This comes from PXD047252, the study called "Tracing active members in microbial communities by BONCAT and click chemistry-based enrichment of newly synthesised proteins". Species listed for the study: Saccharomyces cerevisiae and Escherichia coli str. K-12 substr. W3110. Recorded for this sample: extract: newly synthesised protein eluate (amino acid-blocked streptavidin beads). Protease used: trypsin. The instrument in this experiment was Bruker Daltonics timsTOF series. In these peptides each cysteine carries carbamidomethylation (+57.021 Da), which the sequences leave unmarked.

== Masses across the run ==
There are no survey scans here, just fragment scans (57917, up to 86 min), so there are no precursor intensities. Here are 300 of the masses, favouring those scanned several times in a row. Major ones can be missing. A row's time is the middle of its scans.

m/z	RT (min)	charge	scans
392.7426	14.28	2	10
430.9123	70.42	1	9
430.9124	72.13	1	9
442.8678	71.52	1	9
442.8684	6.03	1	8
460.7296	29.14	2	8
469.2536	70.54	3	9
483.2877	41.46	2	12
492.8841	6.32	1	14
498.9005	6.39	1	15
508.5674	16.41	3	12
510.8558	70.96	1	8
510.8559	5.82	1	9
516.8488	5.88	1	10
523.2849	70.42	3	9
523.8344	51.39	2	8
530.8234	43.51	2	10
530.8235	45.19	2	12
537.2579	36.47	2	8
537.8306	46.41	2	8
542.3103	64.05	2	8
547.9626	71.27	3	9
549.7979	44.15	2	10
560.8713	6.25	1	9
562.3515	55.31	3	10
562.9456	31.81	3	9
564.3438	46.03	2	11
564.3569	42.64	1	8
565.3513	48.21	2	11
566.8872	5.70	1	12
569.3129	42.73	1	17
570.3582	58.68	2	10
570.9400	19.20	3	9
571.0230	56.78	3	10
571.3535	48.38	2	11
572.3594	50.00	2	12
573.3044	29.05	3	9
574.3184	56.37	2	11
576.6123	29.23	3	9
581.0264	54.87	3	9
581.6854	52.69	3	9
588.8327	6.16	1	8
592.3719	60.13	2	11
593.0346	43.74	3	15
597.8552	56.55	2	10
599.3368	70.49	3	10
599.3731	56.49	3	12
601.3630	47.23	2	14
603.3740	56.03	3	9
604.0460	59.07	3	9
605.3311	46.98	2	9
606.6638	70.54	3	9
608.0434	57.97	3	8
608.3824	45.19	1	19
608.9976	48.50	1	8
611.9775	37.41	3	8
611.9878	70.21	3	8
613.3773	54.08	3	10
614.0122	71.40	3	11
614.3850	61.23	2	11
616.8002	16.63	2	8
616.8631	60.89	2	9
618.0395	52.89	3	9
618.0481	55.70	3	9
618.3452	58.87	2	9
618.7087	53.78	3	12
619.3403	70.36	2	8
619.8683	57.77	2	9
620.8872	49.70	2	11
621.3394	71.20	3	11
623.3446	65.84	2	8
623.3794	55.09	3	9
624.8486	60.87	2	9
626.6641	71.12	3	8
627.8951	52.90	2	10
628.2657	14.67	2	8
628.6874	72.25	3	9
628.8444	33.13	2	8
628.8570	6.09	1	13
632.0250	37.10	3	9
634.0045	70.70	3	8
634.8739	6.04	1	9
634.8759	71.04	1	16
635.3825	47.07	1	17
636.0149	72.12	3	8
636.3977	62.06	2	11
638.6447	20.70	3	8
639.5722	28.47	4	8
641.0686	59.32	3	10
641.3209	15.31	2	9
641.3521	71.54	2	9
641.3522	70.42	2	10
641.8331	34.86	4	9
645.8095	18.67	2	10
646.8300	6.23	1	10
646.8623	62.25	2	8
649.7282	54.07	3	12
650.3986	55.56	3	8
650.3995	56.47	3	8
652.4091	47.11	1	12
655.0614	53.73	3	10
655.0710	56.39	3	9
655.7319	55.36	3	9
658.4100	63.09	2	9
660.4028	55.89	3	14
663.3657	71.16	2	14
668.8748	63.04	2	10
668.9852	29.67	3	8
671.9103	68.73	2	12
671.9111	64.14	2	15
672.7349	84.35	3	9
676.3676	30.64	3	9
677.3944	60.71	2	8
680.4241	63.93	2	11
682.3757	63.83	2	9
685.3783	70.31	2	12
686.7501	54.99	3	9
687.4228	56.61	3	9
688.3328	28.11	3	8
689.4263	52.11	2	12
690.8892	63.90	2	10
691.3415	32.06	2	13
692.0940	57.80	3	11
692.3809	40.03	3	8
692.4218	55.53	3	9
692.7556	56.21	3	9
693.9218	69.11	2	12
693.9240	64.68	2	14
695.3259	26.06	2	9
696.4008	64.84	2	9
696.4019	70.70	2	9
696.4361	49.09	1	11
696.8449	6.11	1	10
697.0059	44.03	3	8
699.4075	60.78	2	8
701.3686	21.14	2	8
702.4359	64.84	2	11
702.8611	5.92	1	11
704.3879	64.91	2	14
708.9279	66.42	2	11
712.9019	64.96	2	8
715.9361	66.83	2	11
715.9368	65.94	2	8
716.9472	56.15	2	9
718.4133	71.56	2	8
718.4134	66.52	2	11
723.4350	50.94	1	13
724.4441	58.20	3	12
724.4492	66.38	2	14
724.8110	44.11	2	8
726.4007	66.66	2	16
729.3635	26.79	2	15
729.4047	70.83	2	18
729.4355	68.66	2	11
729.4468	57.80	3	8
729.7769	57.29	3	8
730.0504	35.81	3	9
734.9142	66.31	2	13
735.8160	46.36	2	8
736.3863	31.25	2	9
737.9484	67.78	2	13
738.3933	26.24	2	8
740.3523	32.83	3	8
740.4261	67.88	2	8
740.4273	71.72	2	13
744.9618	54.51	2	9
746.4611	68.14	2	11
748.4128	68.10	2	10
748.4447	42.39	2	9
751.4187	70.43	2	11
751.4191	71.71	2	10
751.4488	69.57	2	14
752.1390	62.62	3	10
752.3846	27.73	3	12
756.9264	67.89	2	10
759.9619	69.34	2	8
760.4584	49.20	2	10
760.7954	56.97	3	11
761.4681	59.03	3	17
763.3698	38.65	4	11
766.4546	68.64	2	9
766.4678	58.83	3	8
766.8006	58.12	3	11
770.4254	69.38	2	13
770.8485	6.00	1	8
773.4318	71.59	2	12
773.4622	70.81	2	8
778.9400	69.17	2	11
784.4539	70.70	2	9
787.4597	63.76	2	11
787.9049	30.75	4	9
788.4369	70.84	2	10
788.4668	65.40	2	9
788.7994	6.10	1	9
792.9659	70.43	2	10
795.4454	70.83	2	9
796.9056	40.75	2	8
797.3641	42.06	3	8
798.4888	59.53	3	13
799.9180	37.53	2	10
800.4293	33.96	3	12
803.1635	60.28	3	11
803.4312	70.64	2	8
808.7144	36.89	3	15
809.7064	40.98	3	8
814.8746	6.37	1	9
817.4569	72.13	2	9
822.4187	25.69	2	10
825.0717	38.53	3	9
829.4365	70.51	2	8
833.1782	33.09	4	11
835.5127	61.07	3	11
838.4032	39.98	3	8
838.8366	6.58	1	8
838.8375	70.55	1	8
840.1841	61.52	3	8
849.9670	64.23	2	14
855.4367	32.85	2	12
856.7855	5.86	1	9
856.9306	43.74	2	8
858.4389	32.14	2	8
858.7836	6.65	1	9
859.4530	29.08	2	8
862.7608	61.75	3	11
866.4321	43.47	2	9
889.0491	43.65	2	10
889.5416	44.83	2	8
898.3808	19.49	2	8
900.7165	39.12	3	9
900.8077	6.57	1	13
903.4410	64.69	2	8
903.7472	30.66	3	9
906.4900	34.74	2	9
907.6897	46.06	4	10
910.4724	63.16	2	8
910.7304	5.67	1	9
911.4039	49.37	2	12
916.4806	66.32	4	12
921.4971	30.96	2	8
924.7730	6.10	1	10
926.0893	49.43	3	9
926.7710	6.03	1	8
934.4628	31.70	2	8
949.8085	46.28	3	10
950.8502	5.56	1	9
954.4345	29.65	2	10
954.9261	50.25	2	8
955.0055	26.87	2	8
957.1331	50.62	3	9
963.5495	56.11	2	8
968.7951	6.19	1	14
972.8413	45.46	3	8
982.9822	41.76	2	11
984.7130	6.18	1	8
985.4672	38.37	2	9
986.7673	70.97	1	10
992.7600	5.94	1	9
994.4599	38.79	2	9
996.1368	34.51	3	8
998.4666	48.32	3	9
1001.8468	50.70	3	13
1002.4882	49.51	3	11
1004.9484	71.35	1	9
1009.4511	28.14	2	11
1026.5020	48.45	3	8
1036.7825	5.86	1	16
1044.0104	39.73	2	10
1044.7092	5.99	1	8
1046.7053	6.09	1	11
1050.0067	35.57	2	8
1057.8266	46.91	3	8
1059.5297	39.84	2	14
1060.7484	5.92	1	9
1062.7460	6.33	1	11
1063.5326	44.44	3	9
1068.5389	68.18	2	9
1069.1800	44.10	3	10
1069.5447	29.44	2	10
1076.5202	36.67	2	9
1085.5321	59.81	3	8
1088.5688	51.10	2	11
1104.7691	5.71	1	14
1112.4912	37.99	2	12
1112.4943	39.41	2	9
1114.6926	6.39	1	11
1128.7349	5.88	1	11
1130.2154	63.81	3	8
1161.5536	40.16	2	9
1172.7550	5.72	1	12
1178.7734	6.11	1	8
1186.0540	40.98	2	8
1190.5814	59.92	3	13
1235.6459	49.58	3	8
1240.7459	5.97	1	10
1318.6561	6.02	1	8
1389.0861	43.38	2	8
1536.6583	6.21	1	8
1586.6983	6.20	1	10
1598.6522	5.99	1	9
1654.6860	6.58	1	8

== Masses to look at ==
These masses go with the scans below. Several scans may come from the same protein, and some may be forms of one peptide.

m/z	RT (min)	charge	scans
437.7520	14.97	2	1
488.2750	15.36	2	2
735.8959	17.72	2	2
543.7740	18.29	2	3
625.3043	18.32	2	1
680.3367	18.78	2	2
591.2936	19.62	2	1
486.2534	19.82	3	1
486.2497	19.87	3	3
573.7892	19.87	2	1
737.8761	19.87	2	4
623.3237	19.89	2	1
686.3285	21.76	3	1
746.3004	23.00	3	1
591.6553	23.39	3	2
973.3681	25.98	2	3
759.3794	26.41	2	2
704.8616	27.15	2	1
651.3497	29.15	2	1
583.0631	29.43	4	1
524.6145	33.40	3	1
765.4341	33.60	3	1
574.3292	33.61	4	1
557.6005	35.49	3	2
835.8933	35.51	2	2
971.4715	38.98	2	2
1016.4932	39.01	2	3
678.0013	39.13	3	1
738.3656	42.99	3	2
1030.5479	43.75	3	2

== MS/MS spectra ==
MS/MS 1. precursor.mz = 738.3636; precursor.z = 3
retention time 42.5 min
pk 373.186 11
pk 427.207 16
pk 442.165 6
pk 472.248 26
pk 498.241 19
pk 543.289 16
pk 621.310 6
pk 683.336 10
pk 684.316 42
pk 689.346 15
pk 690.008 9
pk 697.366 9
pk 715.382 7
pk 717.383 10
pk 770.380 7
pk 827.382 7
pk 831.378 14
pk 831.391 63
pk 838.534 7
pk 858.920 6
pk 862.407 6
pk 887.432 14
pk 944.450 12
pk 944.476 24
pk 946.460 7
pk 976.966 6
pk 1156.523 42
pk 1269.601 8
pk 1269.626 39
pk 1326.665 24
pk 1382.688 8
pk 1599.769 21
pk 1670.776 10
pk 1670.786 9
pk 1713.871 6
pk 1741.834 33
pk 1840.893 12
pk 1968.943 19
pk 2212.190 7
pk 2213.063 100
Matches:
#1 FPQVAATGDGPDIIFWAHDR, probability 98%
Identified fragments: y3 = 427.207; y4 = 498.241; y5 = 684.316; y6 = 831.391; y7 = 944.476; y10 = 1269.626; y11 = 1326.665; y14 = 1599.769; y15 = 1670.786; y16 = 1741.834; y17 = 1840.893; y18 = 1968.943; b3 = 373.186; b4 = 472.248; b5 = 543.289; b7 = 715.382; b9 = 887.432; b10 = 944.450; b12 = 1156.523; b13 = 1269.601; b14 = 1382.688; y15-NH3^2 = 827.382; y16-H2O^2 = 862.407; b7-H2O = 697.366; precursor = 2213.063

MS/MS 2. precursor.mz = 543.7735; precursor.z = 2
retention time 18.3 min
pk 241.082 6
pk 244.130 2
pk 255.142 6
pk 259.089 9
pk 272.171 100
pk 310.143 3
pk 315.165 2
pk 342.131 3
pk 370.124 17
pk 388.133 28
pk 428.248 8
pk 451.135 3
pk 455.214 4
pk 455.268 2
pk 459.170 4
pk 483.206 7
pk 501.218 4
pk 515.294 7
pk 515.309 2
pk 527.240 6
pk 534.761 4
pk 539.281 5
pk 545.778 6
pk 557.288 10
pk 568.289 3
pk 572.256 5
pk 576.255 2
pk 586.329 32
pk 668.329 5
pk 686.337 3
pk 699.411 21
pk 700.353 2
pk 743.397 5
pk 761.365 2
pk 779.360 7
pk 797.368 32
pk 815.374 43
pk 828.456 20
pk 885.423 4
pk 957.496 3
Matches:
#1 EEELAKDPR, probability 99%
Identified fragments: y2 = 272.171; y4 = 515.294; y5 = 586.329; y6 = 699.411; y7 = 828.456; y8 = 957.496; b2 = 259.089; b3 = 388.133; b4 = 501.218; b5 = 572.256; b6 = 700.353; b7 = 815.374; y2-NH3 = 255.142; b2-H2O = 241.082; b3-H2O = 370.124; b4-H2O = 483.206; b7-H2O = 797.368; precursor-H2O^2 = 534.761; KD internal = 244.130; AKD internal = 315.165; LAKD internal = 428.248

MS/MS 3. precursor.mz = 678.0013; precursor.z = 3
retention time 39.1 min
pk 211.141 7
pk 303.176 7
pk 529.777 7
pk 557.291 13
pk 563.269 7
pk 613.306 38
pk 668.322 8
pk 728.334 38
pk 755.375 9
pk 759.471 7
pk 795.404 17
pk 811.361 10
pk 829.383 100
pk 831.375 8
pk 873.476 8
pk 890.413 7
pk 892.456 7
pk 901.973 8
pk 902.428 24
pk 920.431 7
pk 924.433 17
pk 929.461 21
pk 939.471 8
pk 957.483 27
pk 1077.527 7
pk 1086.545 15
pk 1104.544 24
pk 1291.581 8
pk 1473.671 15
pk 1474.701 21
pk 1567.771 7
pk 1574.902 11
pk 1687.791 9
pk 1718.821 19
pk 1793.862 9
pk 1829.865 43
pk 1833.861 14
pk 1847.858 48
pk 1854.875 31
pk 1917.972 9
Matches:
#1 AIEEGKLESFVTDFYQR, probability 99%
Identified fragments: y2 = 303.176; y4 = 613.306; y5 = 728.334; y6 = 829.383; y10 = 1291.581; y13^2 = 795.404; y14 = 1718.821; y15 = 1847.858; y15^2 = 924.433; b9 = 957.483; b10 = 1104.544; b16^2 = 929.461; y6-H2O = 811.361; y15-H2O = 1829.865; b9-H2O = 939.471; b10-H2O = 1086.545; b16-H2O^2 = 920.431

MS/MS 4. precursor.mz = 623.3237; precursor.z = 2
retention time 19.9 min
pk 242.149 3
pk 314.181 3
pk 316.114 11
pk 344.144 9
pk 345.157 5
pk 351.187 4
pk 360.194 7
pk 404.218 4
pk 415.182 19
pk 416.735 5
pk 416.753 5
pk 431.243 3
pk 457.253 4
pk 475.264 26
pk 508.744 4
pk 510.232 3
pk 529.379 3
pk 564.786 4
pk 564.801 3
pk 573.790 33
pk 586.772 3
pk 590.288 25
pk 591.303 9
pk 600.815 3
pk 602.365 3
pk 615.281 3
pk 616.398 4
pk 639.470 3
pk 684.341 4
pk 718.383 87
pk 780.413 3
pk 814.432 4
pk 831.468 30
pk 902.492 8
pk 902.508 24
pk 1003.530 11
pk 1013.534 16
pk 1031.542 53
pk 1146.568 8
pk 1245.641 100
Matches:
#1 VDEALKDAQTR, probability 99%
Identified fragments: y3 = 404.218; y4 = 475.264; y5 = 590.288; y6 = 718.383; y7 = 831.468; y8 = 902.508; y9 = 1031.542; y10 = 1146.568; y10^2 = 573.790; b3 = 344.144; b4 = 415.182; y4-H2O = 457.253; y6-NH3^2 = 351.187; y7-NH3 = 814.432; y9-H2O = 1013.534; y10-H2O^2 = 564.786; precursor = 1245.641; DEA internal = 316.114

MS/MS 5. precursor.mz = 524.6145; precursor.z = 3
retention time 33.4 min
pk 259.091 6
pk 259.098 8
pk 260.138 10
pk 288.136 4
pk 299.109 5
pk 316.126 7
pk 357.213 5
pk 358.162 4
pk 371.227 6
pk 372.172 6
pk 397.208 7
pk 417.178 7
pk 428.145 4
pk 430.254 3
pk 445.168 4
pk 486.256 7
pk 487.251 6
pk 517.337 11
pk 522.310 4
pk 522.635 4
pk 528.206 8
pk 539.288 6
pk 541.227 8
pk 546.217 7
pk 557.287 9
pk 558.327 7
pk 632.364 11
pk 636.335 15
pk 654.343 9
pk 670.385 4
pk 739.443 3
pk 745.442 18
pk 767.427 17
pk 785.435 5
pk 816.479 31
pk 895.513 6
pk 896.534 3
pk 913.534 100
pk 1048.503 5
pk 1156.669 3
Matches:
#1 TWEEIPALDKELK, probability 99%
Identified fragments: y4 = 517.337; y5 = 632.364; y6 = 745.442; y7 = 816.479; y8 = 913.534; b2 = 288.136; b3 = 417.178; b4 = 546.217; y3-H2O = 371.227; y8-H2O = 895.513; b4-H2O = 528.206; a2 = 260.138; EE internal = 259.091; LDK internal = 357.213; PALD internal = 397.208; WEE internal = 445.168; LDKE internal = 486.256; PALDKE internal = 654.343

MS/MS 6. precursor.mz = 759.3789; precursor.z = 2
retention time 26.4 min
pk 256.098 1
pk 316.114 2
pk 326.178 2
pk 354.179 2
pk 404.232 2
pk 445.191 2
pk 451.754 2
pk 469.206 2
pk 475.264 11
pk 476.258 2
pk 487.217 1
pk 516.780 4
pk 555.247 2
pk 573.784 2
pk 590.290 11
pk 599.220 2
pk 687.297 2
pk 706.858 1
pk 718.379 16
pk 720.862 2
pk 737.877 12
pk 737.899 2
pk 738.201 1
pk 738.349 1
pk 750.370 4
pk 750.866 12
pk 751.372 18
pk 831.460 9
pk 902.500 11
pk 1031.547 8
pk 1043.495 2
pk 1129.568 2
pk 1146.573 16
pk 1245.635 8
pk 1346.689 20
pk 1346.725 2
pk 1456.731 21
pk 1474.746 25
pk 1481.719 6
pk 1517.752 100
Against scan 4, this peptide measures about 272.11 Da heavier. The peaks in common include that scan's y4, y5, y6, y7, y8, y9, y10 and y10^2. Shifted by that mass: that scan's b4 to 687.297 (b6 here).
Matches:
#1 [+43.0058]-QTVDEALKDAQTR, probability 85%
Identified fragments: y3 = 404.232; y4 = 475.264; y5 = 590.290; y6 = 718.379; y7 = 831.460; y8 = 902.500; y8^2 = 451.754; y9 = 1031.547; y10 = 1146.573; y10^2 = 573.784; y11 = 1245.635; y12 = 1346.689; b4 = 487.217; b6 = 687.297; b9 = 1043.495; y10-NH3 = 1129.568; b2-NH3 = 256.098; b3-H2O = 354.179; b4-H2O = 469.206; b5-NH3 = 599.220; precursor-H2O^2 = 750.370; precursor-NH3^2 = 750.866; precursor = 1517.752; DEA internal = 316.114; TVDE internal = 445.191; precursor-NH3^2 13C = 751.372

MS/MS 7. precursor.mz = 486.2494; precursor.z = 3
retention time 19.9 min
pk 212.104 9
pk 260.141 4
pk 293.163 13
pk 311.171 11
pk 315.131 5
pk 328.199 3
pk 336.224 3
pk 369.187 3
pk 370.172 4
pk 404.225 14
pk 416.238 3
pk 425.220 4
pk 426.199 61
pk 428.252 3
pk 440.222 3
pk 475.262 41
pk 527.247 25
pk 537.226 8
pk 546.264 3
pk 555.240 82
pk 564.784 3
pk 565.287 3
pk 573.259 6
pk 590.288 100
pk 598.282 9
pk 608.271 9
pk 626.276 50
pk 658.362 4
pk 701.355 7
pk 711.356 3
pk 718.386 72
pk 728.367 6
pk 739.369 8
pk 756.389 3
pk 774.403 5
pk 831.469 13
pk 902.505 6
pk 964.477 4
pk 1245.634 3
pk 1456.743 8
Matches:
#1 QTVDE[-18.0106]ALKDAQTR, probability 40%
#2 QTVD[-18.0106]EALKDAQTR, probability 25%
#3 QT[-18.0106]VDEALKDAQTR, probability 25%
The peaks do not settle the modification site.
Identified fragments (top candidate): y3 = 404.225; y4 = 475.262; y5 = 590.288; y6 = 718.386; y7 = 831.469; y7^2 = 416.238; y8 = 902.505; y10^2 = 564.784; b5 = 555.240; b6 = 626.276; y5-NH3 = 573.259; y6-NH3 = 701.355; b2-H2O = 212.104; b3-H2O = 311.171; b4-H2O = 426.199; b5-H2O = 537.226; b6-H2O = 608.271; b9-H2O = 964.477; a5 = 527.247; a6 = 598.282; precursor = 1456.743; DAQ internal = 315.131; ALKD internal = 428.252; y10^2 13C = 565.287

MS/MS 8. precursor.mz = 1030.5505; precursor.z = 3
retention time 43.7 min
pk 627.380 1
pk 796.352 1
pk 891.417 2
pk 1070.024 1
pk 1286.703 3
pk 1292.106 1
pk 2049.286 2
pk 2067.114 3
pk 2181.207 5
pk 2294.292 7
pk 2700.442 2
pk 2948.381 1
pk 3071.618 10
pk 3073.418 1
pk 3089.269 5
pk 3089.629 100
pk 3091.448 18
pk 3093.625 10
Matches:
#1 EFLENYLLTDEGLEAVNKDKPLGAVALK, probability 60%
Identified fragments: y12^2 = 627.380; y21 = 2181.207; y22 = 2294.292; y25 = 2700.442; b6 = 796.352; b7-H2O = 891.417; precursor = 3089.629

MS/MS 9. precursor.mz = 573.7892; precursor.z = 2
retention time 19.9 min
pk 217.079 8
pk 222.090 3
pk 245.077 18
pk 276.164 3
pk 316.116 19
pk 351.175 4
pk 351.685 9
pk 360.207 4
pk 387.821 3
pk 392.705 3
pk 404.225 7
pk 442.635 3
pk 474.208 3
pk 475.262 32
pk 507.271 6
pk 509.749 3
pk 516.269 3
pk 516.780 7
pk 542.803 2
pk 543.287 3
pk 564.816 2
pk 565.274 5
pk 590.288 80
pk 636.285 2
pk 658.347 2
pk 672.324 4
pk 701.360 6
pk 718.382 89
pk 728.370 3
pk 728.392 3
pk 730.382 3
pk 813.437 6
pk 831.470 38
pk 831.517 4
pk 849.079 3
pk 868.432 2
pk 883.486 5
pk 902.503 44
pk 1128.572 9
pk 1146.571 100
Compared with scan 4, this peptide measures about 99.07 Da lighter. The peaks in common include that scan's y3, y4, y5, y6, y7 and y8. Shifted by that mass: that scan's b3 to 245.077 (b2 here), b4 to 316.116 (b3 here).
Matches:
#1 DEALKDAQTR, probability 99%
Identified fragments: y2 = 276.164; y3 = 404.225; y4 = 475.262; y5 = 590.288; y6 = 718.382; y7 = 831.470; y8 = 902.503; b2 = 245.077; b3 = 316.116; b6 = 672.324; y6-NH3 = 701.360; y9-H2O^2 = 507.271; a2 = 217.079; precursor-NH3^2 = 565.274; precursor = 1146.571

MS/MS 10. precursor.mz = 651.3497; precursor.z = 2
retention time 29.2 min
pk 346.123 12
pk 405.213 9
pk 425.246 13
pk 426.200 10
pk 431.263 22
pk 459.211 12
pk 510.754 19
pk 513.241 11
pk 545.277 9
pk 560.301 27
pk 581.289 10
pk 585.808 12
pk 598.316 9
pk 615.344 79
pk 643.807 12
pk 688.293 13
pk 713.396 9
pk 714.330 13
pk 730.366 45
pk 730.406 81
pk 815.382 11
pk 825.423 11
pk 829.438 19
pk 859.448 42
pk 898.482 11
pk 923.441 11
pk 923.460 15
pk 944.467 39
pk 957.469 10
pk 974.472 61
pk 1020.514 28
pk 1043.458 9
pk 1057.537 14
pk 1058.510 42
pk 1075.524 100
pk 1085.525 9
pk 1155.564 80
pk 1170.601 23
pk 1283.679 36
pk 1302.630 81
Matches:
#1 LLTDEGLEAVNK, probability 99%
Identified fragments: y4 = 431.263; y5 = 560.301; y7 = 730.406; y8 = 859.448; y9 = 974.472; y10 = 1075.524; y11-H2O = 1170.601; TDE internal = 346.123

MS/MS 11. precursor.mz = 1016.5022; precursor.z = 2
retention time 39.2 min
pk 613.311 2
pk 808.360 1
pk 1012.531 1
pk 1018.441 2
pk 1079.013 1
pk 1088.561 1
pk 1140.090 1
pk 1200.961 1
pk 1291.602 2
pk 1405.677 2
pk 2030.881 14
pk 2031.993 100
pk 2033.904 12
Matches:
#1 AIEEGKLESFVTDFYQR, probability 60%
Identified fragments: y4 = 613.311; y10 = 1291.602; precursor = 2031.993

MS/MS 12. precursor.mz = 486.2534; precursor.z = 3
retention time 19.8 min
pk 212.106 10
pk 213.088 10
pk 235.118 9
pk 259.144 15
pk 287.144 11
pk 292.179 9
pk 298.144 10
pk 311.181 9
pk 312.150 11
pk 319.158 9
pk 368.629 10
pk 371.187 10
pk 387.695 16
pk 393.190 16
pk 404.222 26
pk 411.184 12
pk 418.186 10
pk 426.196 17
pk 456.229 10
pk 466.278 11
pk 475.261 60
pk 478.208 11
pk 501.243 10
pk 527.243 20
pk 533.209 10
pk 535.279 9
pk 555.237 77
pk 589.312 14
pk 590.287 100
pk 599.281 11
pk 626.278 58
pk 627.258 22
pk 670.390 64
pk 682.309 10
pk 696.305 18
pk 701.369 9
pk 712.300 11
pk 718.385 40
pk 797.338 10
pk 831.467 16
Matches:
#1 QTVDE[-18.0106]ALKDAQTR, probability 40%
#2 QTVD[-18.0106]EALKDAQTR, probability 35%
#3 QT[-18.0106]VDEALKDAQTR, probability 10%
The peaks do not settle the modification site.
Identified fragments (top candidate): y3 = 404.222; y4 = 475.261; y5 = 590.287; y6 = 718.385; y7 = 831.467; b5 = 555.237; b6 = 626.278; y2-NH3 = 259.144; y6-NH3 = 701.369; b2-H2O = 212.106; b2-NH3 = 213.088; b3-NH3 = 312.150; b4-H2O = 426.196; a5 = 527.243; DE[-18.0106]AL internal = 411.184

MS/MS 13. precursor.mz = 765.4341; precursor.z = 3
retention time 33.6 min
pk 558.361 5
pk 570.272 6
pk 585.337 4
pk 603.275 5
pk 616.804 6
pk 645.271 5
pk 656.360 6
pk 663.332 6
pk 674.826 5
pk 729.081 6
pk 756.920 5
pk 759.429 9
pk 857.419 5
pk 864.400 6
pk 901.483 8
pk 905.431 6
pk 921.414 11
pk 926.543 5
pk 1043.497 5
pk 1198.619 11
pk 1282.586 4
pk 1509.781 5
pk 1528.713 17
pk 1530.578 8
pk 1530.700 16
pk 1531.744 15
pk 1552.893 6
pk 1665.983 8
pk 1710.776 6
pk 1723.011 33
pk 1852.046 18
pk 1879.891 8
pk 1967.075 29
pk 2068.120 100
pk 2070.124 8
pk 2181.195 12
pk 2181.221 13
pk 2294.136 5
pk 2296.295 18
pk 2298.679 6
Against scan 10, this peptide measures about 992.60 Da heavier. Shifted by that mass: that scan's y5 to 1552.893 (y15 here), y7 to 1723.011 (y17 here), y8 to 1852.046 (y18 here), y9 to 1967.075 (y19 here), y10 to 2068.120 (y20 here).
Matches:
#1 LLTDEGLEAVNKDKPLGAVALK, probability 80%
Identified fragments: y6 = 558.361; y15 = 1552.893; y16 = 1665.983; y17 = 1723.011; y18 = 1852.046; y18^2 = 926.543; y19 = 1967.075; y19^3 = 656.360; y20 = 2068.120; y21 = 2181.221; b14-NH3 = 1509.781; precursor-H2O^3 = 759.429

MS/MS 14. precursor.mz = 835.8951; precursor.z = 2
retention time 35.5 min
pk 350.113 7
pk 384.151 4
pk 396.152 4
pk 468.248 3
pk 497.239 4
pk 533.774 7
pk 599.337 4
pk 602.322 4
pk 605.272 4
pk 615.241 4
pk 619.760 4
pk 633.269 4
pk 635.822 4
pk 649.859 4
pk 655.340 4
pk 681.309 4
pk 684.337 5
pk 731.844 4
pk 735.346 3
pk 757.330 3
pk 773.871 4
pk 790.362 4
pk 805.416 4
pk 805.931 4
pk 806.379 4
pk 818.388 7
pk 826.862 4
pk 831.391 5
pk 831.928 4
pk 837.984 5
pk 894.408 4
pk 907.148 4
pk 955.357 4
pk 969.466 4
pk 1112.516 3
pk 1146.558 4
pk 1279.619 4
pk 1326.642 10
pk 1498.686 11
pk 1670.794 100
Matches:
#1 ATGDGPDIIFWAHDR, probability 60%
Identified fragments: y6 = 831.391; y11 = 1326.642; y13 = 1498.686; b5-H2O = 384.151; b10-H2O = 969.466; precursor = 1670.794

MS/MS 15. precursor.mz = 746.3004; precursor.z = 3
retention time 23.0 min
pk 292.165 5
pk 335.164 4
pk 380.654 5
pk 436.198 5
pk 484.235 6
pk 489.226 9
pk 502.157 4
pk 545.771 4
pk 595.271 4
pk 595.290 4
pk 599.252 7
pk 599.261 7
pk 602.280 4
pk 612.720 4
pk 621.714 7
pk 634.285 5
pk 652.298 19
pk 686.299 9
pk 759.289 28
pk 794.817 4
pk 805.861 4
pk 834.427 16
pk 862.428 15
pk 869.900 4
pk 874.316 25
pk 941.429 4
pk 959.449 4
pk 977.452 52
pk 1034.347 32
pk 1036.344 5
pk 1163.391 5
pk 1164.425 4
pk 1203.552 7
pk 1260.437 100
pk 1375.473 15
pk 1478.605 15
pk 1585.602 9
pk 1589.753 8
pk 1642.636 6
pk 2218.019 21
Matches:
#1 YKSDTGPLDPECDCYTCR, probability 99%
Identified fragments: y3 = 436.198; y4 = 599.261; y5 = 759.289; y6 = 874.316; y7 = 1034.347; y8 = 1163.391; y9 = 1260.437; y10 = 1375.473; y12 = 1585.602; y13 = 1642.636; b2 = 292.165; b5 = 595.271; b6 = 652.298; b8 = 862.428; b9 = 977.452; b9^2 = 489.226; b11 = 1203.552; b11^2 = 602.280; b13 = 1478.605; y9-H2O^2 = 621.714; b6-H2O = 634.285; b9-H2O = 959.449; DPEC internal = 502.157

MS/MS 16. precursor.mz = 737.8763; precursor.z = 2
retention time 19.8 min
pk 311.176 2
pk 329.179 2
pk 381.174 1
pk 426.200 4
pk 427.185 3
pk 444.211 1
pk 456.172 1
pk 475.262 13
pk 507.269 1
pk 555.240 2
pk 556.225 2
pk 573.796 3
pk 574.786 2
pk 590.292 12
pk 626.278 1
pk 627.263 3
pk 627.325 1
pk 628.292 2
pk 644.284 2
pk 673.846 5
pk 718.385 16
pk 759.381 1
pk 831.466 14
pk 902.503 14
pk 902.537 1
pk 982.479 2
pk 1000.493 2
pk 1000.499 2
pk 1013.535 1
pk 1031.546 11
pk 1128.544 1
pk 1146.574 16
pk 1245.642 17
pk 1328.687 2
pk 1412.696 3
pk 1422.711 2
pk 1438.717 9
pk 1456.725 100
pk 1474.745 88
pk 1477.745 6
Against scan 6, the neutral mass is about 43.01 Da lighter. Shared peaks include that scan's y5, y6, y7, y8, y9, y10, y10^2 and y11. Shifted by that mass: scan 6's b4 to 444.211, b6 to 644.284, b9 to 1000.493.
Matches:
#1 QTVDEALKDAQTR, probability 99%
Identified fragments: y4 = 475.262; y5 = 590.292; y6 = 718.385; y7 = 831.466; y8 = 902.503; y9 = 1031.546; y10 = 1146.574; y10^2 = 573.796; y11 = 1245.642; y12^2 = 673.846; b3 = 329.179; b4 = 444.211; b6 = 644.284; b9 = 1000.493; y9-H2O = 1013.535; y9-H2O^2 = 507.269; y12-H2O = 1328.687; b3-H2O = 311.176; b4-H2O = 426.200; b4-NH3 = 427.185; b5-H2O = 555.240; b5-NH3 = 556.225; b6-H2O = 626.278; b6-NH3 = 627.263; b9-H2O = 982.479; precursor = 1474.745

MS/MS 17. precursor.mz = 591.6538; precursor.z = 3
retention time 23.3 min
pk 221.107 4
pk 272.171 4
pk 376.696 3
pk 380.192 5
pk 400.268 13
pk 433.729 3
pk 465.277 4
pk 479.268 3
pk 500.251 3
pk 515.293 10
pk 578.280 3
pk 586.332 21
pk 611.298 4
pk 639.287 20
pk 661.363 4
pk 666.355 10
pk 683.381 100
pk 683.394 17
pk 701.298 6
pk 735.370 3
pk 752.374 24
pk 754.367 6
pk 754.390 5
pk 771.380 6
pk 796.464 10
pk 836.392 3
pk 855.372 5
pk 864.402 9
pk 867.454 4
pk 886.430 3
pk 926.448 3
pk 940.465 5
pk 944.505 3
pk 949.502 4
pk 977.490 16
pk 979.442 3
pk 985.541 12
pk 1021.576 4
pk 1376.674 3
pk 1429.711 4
Matches:
#1 ILEHVCPQIPADKPR, probability 99%
Identified fragments: y2 = 272.171; y3 = 400.268; y4 = 515.293; y5 = 586.332; y6 = 683.381; y7 = 796.464; y9 = 1021.576; b6 = 752.374; b6^2 = 376.696; b8 = 977.490; y6-NH3 = 666.355; LEH internal = 380.192

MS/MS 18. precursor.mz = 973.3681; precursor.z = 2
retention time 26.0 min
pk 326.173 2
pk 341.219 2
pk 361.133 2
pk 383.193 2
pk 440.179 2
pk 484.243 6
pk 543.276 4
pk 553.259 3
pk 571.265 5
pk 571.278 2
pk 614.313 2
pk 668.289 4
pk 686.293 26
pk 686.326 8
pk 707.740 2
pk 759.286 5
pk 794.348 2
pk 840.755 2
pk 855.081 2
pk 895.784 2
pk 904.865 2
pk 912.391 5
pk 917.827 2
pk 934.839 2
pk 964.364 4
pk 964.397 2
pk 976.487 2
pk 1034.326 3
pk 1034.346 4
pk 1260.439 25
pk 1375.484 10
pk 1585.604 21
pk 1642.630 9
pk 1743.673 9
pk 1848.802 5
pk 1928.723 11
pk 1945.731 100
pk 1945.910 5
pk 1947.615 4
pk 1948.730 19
Compared with scan 15, the neutral mass is about 291.16 Da lighter. The peaks in common include scan 15's y5, y7, y9, y10, y12 and y13. Shifted by that mass: scan 15's b6 to 361.133 (b4 here), b8 to 571.278 (b6 here), b9 to 686.293 (b7 here), b11 to 912.391 (b9 here).
Matches:
#1 SDTGPLDPECDCYTCR, probability 90%
Identified fragments: y5 = 759.286; y7 = 1034.346; y9 = 1260.439; y10 = 1375.484; y12 = 1585.604; y13 = 1642.630; y14 = 1743.673; b4 = 361.133; b6 = 571.278; b7 = 686.293; b9 = 912.391; b5-H2O = 440.179; b6-H2O = 553.259; b7-H2O = 668.289; a6 = 543.276; precursor-H2O^2 = 964.364; precursor = 1945.731; PLD internal = 326.173; GPLD internal = 383.193

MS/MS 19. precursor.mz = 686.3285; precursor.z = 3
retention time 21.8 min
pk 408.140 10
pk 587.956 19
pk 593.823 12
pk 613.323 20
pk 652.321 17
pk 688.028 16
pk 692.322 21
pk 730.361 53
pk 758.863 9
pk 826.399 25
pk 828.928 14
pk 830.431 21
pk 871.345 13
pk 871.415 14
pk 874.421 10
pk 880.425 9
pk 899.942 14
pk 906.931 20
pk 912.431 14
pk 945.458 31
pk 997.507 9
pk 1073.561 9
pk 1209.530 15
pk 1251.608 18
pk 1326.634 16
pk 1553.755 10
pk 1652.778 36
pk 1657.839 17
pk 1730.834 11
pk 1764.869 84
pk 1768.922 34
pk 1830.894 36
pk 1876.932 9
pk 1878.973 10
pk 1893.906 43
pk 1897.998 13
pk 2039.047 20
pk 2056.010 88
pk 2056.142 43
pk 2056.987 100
Matches:
#1 YEN[+0.9840]GKYDIKDVGVDNAGAK, probability 95%
Identified fragments: y9 = 830.431; y10 = 945.458; y11 = 1073.561; y12^2 = 593.823; y17 = 1764.869; y18 = 1893.906; b3 = 408.140; b7 = 871.345; b11 = 1326.634; b12^2 = 692.322; y17-NH3^2 = 874.421; b10-H2O = 1209.530; precursor = 2056.987

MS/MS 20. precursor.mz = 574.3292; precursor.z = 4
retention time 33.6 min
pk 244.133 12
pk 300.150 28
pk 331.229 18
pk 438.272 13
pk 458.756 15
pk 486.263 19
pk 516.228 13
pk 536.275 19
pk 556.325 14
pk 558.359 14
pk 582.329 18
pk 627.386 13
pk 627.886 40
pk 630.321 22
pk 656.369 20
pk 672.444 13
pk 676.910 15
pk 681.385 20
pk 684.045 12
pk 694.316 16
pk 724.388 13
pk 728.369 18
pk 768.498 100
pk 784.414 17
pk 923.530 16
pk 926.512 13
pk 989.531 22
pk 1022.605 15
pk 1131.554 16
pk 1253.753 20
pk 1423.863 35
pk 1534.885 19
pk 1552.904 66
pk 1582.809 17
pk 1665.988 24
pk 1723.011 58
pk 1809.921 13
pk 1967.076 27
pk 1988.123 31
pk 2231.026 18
Against scan 10, the neutral mass is about 992.60 Da heavier. Moved by the same mass: scan 10's y4 to 1423.863 (y14 here), y5 to 1552.904 (y15 here), y7 to 1723.011 (y17 here), y9 to 1967.076 (y19 here).
Matches:
#1 LLTDEGLEAVNKDKPLGAVALK, probability 99%
Identified fragments: y3 = 331.229; y6 = 558.359; y8 = 768.498; y12 = 1253.753; y12^2 = 627.386; y13^2 = 676.910; y14 = 1423.863; y15 = 1552.904; y16 = 1665.988; y17 = 1723.011; y19 = 1967.076; y19^3 = 656.369; y15-H2O = 1534.885; b7-H2O = 724.388; PLGAV internal = 438.272; NKDK internal = 486.263

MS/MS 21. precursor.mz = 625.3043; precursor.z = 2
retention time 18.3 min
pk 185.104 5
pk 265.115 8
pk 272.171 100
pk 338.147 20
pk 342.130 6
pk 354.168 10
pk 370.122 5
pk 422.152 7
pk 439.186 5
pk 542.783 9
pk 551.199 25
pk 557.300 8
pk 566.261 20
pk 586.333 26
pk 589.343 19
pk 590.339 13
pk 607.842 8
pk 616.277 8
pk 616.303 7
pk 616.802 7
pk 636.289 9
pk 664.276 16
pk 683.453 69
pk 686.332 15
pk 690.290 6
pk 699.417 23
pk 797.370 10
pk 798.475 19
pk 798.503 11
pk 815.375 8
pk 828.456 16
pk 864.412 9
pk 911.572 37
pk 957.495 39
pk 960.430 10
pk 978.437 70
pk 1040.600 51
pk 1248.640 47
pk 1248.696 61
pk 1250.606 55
Against scan 2, the neutral mass is about 163.06 Da heavier. The peaks in common include that scan's y2, y5, y6, y7 and y8. Moved by the same mass: that scan's b2 to 422.152 (b3 here), b3 to 551.199 (b4 here), b4 to 664.276 (b5 here), b7 to 978.437 (b8 here).
Matches:
#1 YEEELAKDPR, probability 99%
Identified fragments: y2 = 272.171; y5 = 586.333; y6 = 699.417; y7 = 828.456; y8 = 957.495; b3 = 422.152; b4 = 551.199; b5 = 664.276; b8 = 978.437; b8-H2O = 960.430; a2 = 265.115; a5 = 636.289; precursor-H2O^2 = 616.303; precursor-NH3^2 = 616.802

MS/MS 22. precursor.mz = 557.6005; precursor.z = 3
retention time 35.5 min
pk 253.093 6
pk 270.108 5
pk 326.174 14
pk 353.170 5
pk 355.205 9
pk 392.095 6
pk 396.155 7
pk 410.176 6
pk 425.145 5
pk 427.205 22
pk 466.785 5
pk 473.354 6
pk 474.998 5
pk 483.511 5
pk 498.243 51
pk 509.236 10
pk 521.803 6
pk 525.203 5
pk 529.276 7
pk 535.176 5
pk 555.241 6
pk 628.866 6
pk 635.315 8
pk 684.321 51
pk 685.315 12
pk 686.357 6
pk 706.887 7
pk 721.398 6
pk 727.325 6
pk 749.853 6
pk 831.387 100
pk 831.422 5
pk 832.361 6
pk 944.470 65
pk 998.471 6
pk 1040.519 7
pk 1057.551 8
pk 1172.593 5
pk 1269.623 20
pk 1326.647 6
Relative to scan 1, the neutral mass is about 542.29 Da lighter. Shared peaks include scan 1's y3, y4, y5, y6, y7, y10 and y11. Moved by the same mass: that scan's b13 to 727.325 (b8 here).
Matches:
#1 ATGDGPDIIFWAHDR, probability 99%
Identified fragments: y3 = 427.205; y4 = 498.243; y5 = 684.321; y6 = 831.387; y7 = 944.470; y8 = 1057.551; y8^2 = 529.276; y9 = 1172.593; y10 = 1269.623; y10^2 = 635.315; y11 = 1326.647; y13^2 = 749.853; b8 = 727.325; y3-NH3 = 410.176; y8-NH3 = 1040.519; HD internal = 253.093; DGP internal = 270.108

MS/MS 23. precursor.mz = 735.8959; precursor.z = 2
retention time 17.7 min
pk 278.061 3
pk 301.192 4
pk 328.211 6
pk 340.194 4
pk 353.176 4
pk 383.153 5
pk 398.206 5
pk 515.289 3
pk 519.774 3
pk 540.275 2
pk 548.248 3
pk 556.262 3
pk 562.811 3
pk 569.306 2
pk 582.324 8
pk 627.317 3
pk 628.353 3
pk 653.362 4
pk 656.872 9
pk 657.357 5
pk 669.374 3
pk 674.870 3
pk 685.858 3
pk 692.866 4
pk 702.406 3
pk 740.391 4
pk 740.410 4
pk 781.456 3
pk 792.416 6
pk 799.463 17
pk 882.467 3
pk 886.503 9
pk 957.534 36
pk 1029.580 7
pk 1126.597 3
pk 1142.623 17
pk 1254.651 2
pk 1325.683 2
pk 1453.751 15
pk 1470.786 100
Matches:
#1 SAGINAASPNKELAK, probability 99%
Identified fragments: y6 = 702.406; y7 = 799.463; y8 = 886.503; y9 = 957.534; y11 = 1142.623; y12^2 = 628.353; y13^2 = 656.872; b13^2 = 627.317; y7-H2O = 781.456; y11-H2O^2 = 562.811; precursor = 1470.786; PNKEL internal = 582.324; PNKELA internal = 653.362

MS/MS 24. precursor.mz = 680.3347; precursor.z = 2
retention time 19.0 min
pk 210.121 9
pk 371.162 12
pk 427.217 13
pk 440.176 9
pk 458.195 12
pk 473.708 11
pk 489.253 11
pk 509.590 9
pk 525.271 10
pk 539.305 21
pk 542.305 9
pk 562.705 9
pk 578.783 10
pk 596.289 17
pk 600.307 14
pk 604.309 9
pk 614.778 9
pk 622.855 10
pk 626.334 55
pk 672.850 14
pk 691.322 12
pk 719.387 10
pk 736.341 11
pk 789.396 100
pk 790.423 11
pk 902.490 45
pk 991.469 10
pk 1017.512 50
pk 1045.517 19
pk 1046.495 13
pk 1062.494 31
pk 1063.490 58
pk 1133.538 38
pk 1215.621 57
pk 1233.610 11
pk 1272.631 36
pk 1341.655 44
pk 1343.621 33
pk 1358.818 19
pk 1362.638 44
Matches:
#1 SGPTDIYSHQVR, probability 99%
Identified fragments: y4 = 539.305; y5 = 626.334; y6 = 789.396; y7 = 902.490; y8 = 1017.512; y10 = 1215.621; y11 = 1272.631; b5 = 458.195; b5-H2O = 440.176; PTDI internal = 427.217

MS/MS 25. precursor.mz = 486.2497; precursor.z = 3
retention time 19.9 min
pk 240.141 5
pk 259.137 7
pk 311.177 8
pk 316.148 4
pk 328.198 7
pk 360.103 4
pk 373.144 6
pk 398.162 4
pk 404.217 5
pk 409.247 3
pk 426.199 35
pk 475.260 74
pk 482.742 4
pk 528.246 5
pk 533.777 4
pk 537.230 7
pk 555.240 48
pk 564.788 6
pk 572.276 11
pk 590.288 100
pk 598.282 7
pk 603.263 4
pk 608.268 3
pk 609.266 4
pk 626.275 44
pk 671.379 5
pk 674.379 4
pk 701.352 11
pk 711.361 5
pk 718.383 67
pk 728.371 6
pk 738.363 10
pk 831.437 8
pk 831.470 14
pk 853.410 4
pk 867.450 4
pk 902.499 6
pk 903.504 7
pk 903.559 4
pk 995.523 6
Against scan 16, the neutral mass is about 18.01 Da lighter. Shared peaks include scan 16's y4, y5, y6, y7 and y8. Moved by the same mass, divided by the ion's charge: scan 16's b6 to 626.275, y10^2 to 564.788.
Matches:
#1 QTVDE[-18.0106]ALKDAQTR, probability 70%
#2 QTVD[-18.0106]EALKDAQTR, probability 20%
The peaks do not settle the modification site.
Identified fragments (top candidate): y4 = 475.260; y5 = 590.288; y6 = 718.383; y7 = 831.470; y8 = 902.499; y10^2 = 564.788; b5 = 555.240; b6 = 626.275; b8 = 867.450; y2-NH3 = 259.137; y5-H2O = 572.276; y6-NH3 = 701.352; y9-H2O = 995.523; b3-H2O = 311.177; b4-H2O = 426.199; b5-H2O = 537.230; b6-H2O = 608.268; b9-H2O^2 = 482.742; a6 = 598.282; TVD internal = 316.148; y8 13C = 903.504

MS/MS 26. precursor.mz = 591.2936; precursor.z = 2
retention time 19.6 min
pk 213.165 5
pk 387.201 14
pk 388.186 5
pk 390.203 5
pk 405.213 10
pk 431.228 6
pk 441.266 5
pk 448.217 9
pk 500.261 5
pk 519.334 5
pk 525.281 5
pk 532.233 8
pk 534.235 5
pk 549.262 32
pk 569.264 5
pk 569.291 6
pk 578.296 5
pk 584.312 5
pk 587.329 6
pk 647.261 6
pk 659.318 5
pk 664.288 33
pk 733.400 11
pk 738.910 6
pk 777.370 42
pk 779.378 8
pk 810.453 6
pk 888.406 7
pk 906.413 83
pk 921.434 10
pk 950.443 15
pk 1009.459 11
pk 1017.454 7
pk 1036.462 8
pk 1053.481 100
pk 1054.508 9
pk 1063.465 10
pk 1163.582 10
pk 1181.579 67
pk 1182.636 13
Matches:
#1 KFELDTTDGR, probability 99%
Identified fragments: y4 = 448.217; y5 = 549.262; y6 = 664.288; y7 = 777.370; y8 = 906.413; y9 = 1053.481; b3 = 405.213; b8 = 950.443; y5-NH3 = 532.233; y6-NH3 = 647.261; y8-H2O = 888.406; y9-NH3 = 1036.462; b3-H2O = 387.201; b3-NH3 = 388.186; precursor = 1181.579; FEL internal = 390.203

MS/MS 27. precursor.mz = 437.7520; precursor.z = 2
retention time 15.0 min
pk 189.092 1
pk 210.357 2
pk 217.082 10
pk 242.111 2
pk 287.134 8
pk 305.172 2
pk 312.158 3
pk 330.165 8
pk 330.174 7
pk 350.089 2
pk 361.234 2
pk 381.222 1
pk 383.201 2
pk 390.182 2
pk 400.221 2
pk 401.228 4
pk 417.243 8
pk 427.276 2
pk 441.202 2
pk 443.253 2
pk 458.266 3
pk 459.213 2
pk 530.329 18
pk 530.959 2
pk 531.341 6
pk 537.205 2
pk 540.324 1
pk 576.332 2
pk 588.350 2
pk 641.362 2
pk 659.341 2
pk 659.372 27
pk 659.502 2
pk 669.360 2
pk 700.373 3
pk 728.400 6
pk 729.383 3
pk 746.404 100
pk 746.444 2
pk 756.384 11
Matches:
#1 KSELIER, probability 98%
Identified fragments: y3 = 417.243; y4 = 530.329; y5 = 659.372; y6 = 746.404; b4 = 458.266; y2-NH3 = 287.134; y3-NH3 = 400.221; y5-H2O = 641.362; y6-H2O = 728.400; y6-NH3 = 729.383; SE internal = 217.082; SEL-H2O internal = 312.158; SEL internal = 330.165; SELI internal = 443.253

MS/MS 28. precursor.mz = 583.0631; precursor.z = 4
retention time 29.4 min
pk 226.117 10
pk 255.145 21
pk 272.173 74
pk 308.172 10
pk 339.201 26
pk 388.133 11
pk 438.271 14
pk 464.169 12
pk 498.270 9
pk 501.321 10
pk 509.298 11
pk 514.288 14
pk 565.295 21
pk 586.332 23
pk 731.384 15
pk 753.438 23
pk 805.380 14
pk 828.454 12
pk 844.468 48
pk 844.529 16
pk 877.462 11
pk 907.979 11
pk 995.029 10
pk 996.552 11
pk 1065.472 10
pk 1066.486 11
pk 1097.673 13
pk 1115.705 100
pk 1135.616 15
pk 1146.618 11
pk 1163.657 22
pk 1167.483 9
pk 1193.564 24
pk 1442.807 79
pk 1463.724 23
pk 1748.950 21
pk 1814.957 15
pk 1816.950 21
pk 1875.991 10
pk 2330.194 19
Relative to scan 21, the neutral mass is about 1079.63 Da heavier. Recurring here: scan 21's y2, y5 and y7.
Matches:
#1 DKPLGAVALKSYEEELAKDPR, probability 90%
Identified fragments: y2 = 272.173; y5 = 586.332; y7 = 828.454; y17 = 1875.991; y18^2 = 995.029; b17 = 1814.957; b17^2 = 907.979; y2-NH3 = 255.145; y4-NH3 = 498.270; b2-H2O = 226.117; b6-NH3 = 565.295; PLGA internal = 339.201; EEE internal = 388.133; PLGAV internal = 438.271

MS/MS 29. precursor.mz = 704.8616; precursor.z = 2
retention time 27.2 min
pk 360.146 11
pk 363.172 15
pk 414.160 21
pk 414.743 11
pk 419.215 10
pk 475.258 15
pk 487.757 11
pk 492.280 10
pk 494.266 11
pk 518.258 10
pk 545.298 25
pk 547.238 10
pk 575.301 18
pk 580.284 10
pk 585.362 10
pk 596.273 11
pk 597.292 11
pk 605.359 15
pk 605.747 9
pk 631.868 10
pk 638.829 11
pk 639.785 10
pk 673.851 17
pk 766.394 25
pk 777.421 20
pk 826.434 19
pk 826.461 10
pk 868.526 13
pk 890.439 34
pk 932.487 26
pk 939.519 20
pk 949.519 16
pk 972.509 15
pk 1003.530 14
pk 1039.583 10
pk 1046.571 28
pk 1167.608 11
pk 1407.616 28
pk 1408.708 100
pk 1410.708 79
Matches:
#1 AQYPTAPGYATLR, probability 90%
Identified fragments: y7 = 777.421; y9 = 949.519; y9^2 = 475.258; y10 = 1046.571; b3 = 363.172; y9-NH3 = 932.487

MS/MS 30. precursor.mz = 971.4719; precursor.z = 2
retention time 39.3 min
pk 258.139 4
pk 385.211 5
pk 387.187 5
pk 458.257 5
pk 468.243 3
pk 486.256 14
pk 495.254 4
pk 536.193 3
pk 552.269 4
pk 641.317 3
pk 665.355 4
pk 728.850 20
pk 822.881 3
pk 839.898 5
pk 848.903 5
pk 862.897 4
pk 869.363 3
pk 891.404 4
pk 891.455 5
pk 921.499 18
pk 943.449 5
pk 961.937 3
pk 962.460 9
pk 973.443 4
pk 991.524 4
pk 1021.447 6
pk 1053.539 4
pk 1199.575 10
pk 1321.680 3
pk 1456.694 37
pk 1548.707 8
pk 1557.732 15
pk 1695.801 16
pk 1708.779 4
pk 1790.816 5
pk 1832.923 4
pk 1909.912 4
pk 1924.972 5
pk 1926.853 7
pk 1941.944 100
Matches:
#1 GVVETPCFMPVGTYGTVK, probability 60%
Identified fragments: y9 = 921.499; y13 = 1456.694; y13^2 = 728.850; y14 = 1557.732; b4 = 385.211; b5 = 486.256; b9 = 1021.447; b5-H2O = 468.243; a5 = 458.257; precursor-H2O^2 = 962.460; precursor = 1941.944

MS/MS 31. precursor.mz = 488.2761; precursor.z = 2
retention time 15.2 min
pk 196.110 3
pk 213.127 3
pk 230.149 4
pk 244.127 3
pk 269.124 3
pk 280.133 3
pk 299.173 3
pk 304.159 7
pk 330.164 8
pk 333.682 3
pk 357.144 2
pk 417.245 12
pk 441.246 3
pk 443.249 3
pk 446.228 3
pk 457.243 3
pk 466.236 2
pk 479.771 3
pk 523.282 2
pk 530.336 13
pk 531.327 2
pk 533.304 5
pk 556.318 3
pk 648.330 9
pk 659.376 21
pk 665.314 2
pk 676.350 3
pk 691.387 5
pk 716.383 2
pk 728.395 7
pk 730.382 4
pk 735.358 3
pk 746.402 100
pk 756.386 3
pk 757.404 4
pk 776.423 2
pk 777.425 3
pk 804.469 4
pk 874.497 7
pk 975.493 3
Relative to scan 27, the neutral mass is about 101.05 Da heavier. The peaks in common include that scan's y3, y4, y5 and y6.
Matches:
#1 TKSELIER, probability 99%
Identified fragments: y2 = 304.159; y3 = 417.245; y4 = 530.336; y5 = 659.376; y6 = 746.402; y7 = 874.497; b2 = 230.149; b4 = 446.228; y6-H2O = 728.395; b2-NH3 = 213.127; b3-H2O = 299.173; precursor-NH3^2 = 479.771; SEL internal = 330.164; SELI internal = 443.249

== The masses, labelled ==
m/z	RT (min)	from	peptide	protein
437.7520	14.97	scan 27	KSELIER	ihfB
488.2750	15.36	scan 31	TKSELIER	ihfB
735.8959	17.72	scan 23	SAGINAASPNKELAK	malE
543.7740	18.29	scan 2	EEELAKDPR	malE
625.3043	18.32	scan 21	YEEELAKDPR	malE
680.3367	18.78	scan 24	SGPTDIYSHQVR	sspA
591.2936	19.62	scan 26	KFELDTTDGR	tgt
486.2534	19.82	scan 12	QTVDE[-18.0106]ALKDAQTR (site uncertain)	malE
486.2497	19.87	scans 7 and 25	QTVDE[-18.0106]ALKDAQTR (site uncertain)	malE
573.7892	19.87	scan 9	DEALKDAQTR	malE
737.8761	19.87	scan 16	QTVDEALKDAQTR	malE
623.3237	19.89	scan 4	VDEALKDAQTR	malE
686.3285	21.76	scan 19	YEN[+0.9840]GKYDIKDVGVDNAGAK	malE
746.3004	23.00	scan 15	YKSDTGPLDPECDCYTCR	tgt
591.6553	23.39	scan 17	ILEHVCPQIPADKPR	tgt
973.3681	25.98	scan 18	SDTGPLDPECDCYTCR	tgt
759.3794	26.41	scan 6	[+43.0058]-QTVDEALKDAQTR	malE
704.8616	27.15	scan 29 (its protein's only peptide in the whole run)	AQYPTAPGYATLR	ycjY (rests on one peptide)
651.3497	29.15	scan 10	LLTDEGLEAVNK	malE
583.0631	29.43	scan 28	DKPLGAVALKSYEEELAKDPR	malE
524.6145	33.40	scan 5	TWEEIPALDKELK	malE
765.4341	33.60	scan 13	LLTDEGLEAVNKDKPLGAVALK (uncertain)	malE, if the peptide is right
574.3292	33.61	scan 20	LLTDEGLEAVNKDKPLGAVALK	malE
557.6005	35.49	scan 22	ATGDGPDIIFWAHDR	malE
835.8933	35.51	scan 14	ATGDGPDIIFWAHDR (uncertain)	malE, if the peptide is right
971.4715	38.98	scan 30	GVVETPCFMPVGTYGTVK (uncertain)	tgt, if the peptide is right
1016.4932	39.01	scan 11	AIEEGKLESFVTDFYQR (uncertain)	tgt, if the peptide is right
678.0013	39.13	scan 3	AIEEGKLESFVTDFYQR	tgt
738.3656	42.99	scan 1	FPQVAATGDGPDIIFWAHDR	malE
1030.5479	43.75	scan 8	EFLENYLLTDEGLEAVNKDKPLGAVALK (uncertain)	malE, if the peptide is right

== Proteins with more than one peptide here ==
- Scans 1, 2, 4, 5, 6, 7, 9, 10, 12, 16, 19, 20, 21, 22, 23, 25 and 28: 13 peptides of Maltose/maltodextrin-binding periplasmic protein (malE, P0AEY0). These scans cover residues 73-92, 154-166, 197-215, 289-303, 310-342 and 381-393 of its 396 residues. Scans 8, 13 and 14 may belong here too.
- Scans 3, 15, 17, 18 and 26: 5 peptides of Queuine tRNA-ribosyltransferase (tgt, P0A849). These scans cover residues 2-11, 227-241, 291-308 and 348-364 of its 375 residues. Scans 11 and 30 may belong here too.
- Scans 27 and 31: 2 peptides of Integration host factor subunit beta (ihfB, P0A6Y3). These scans cover residues 2-9 of its 94 residues.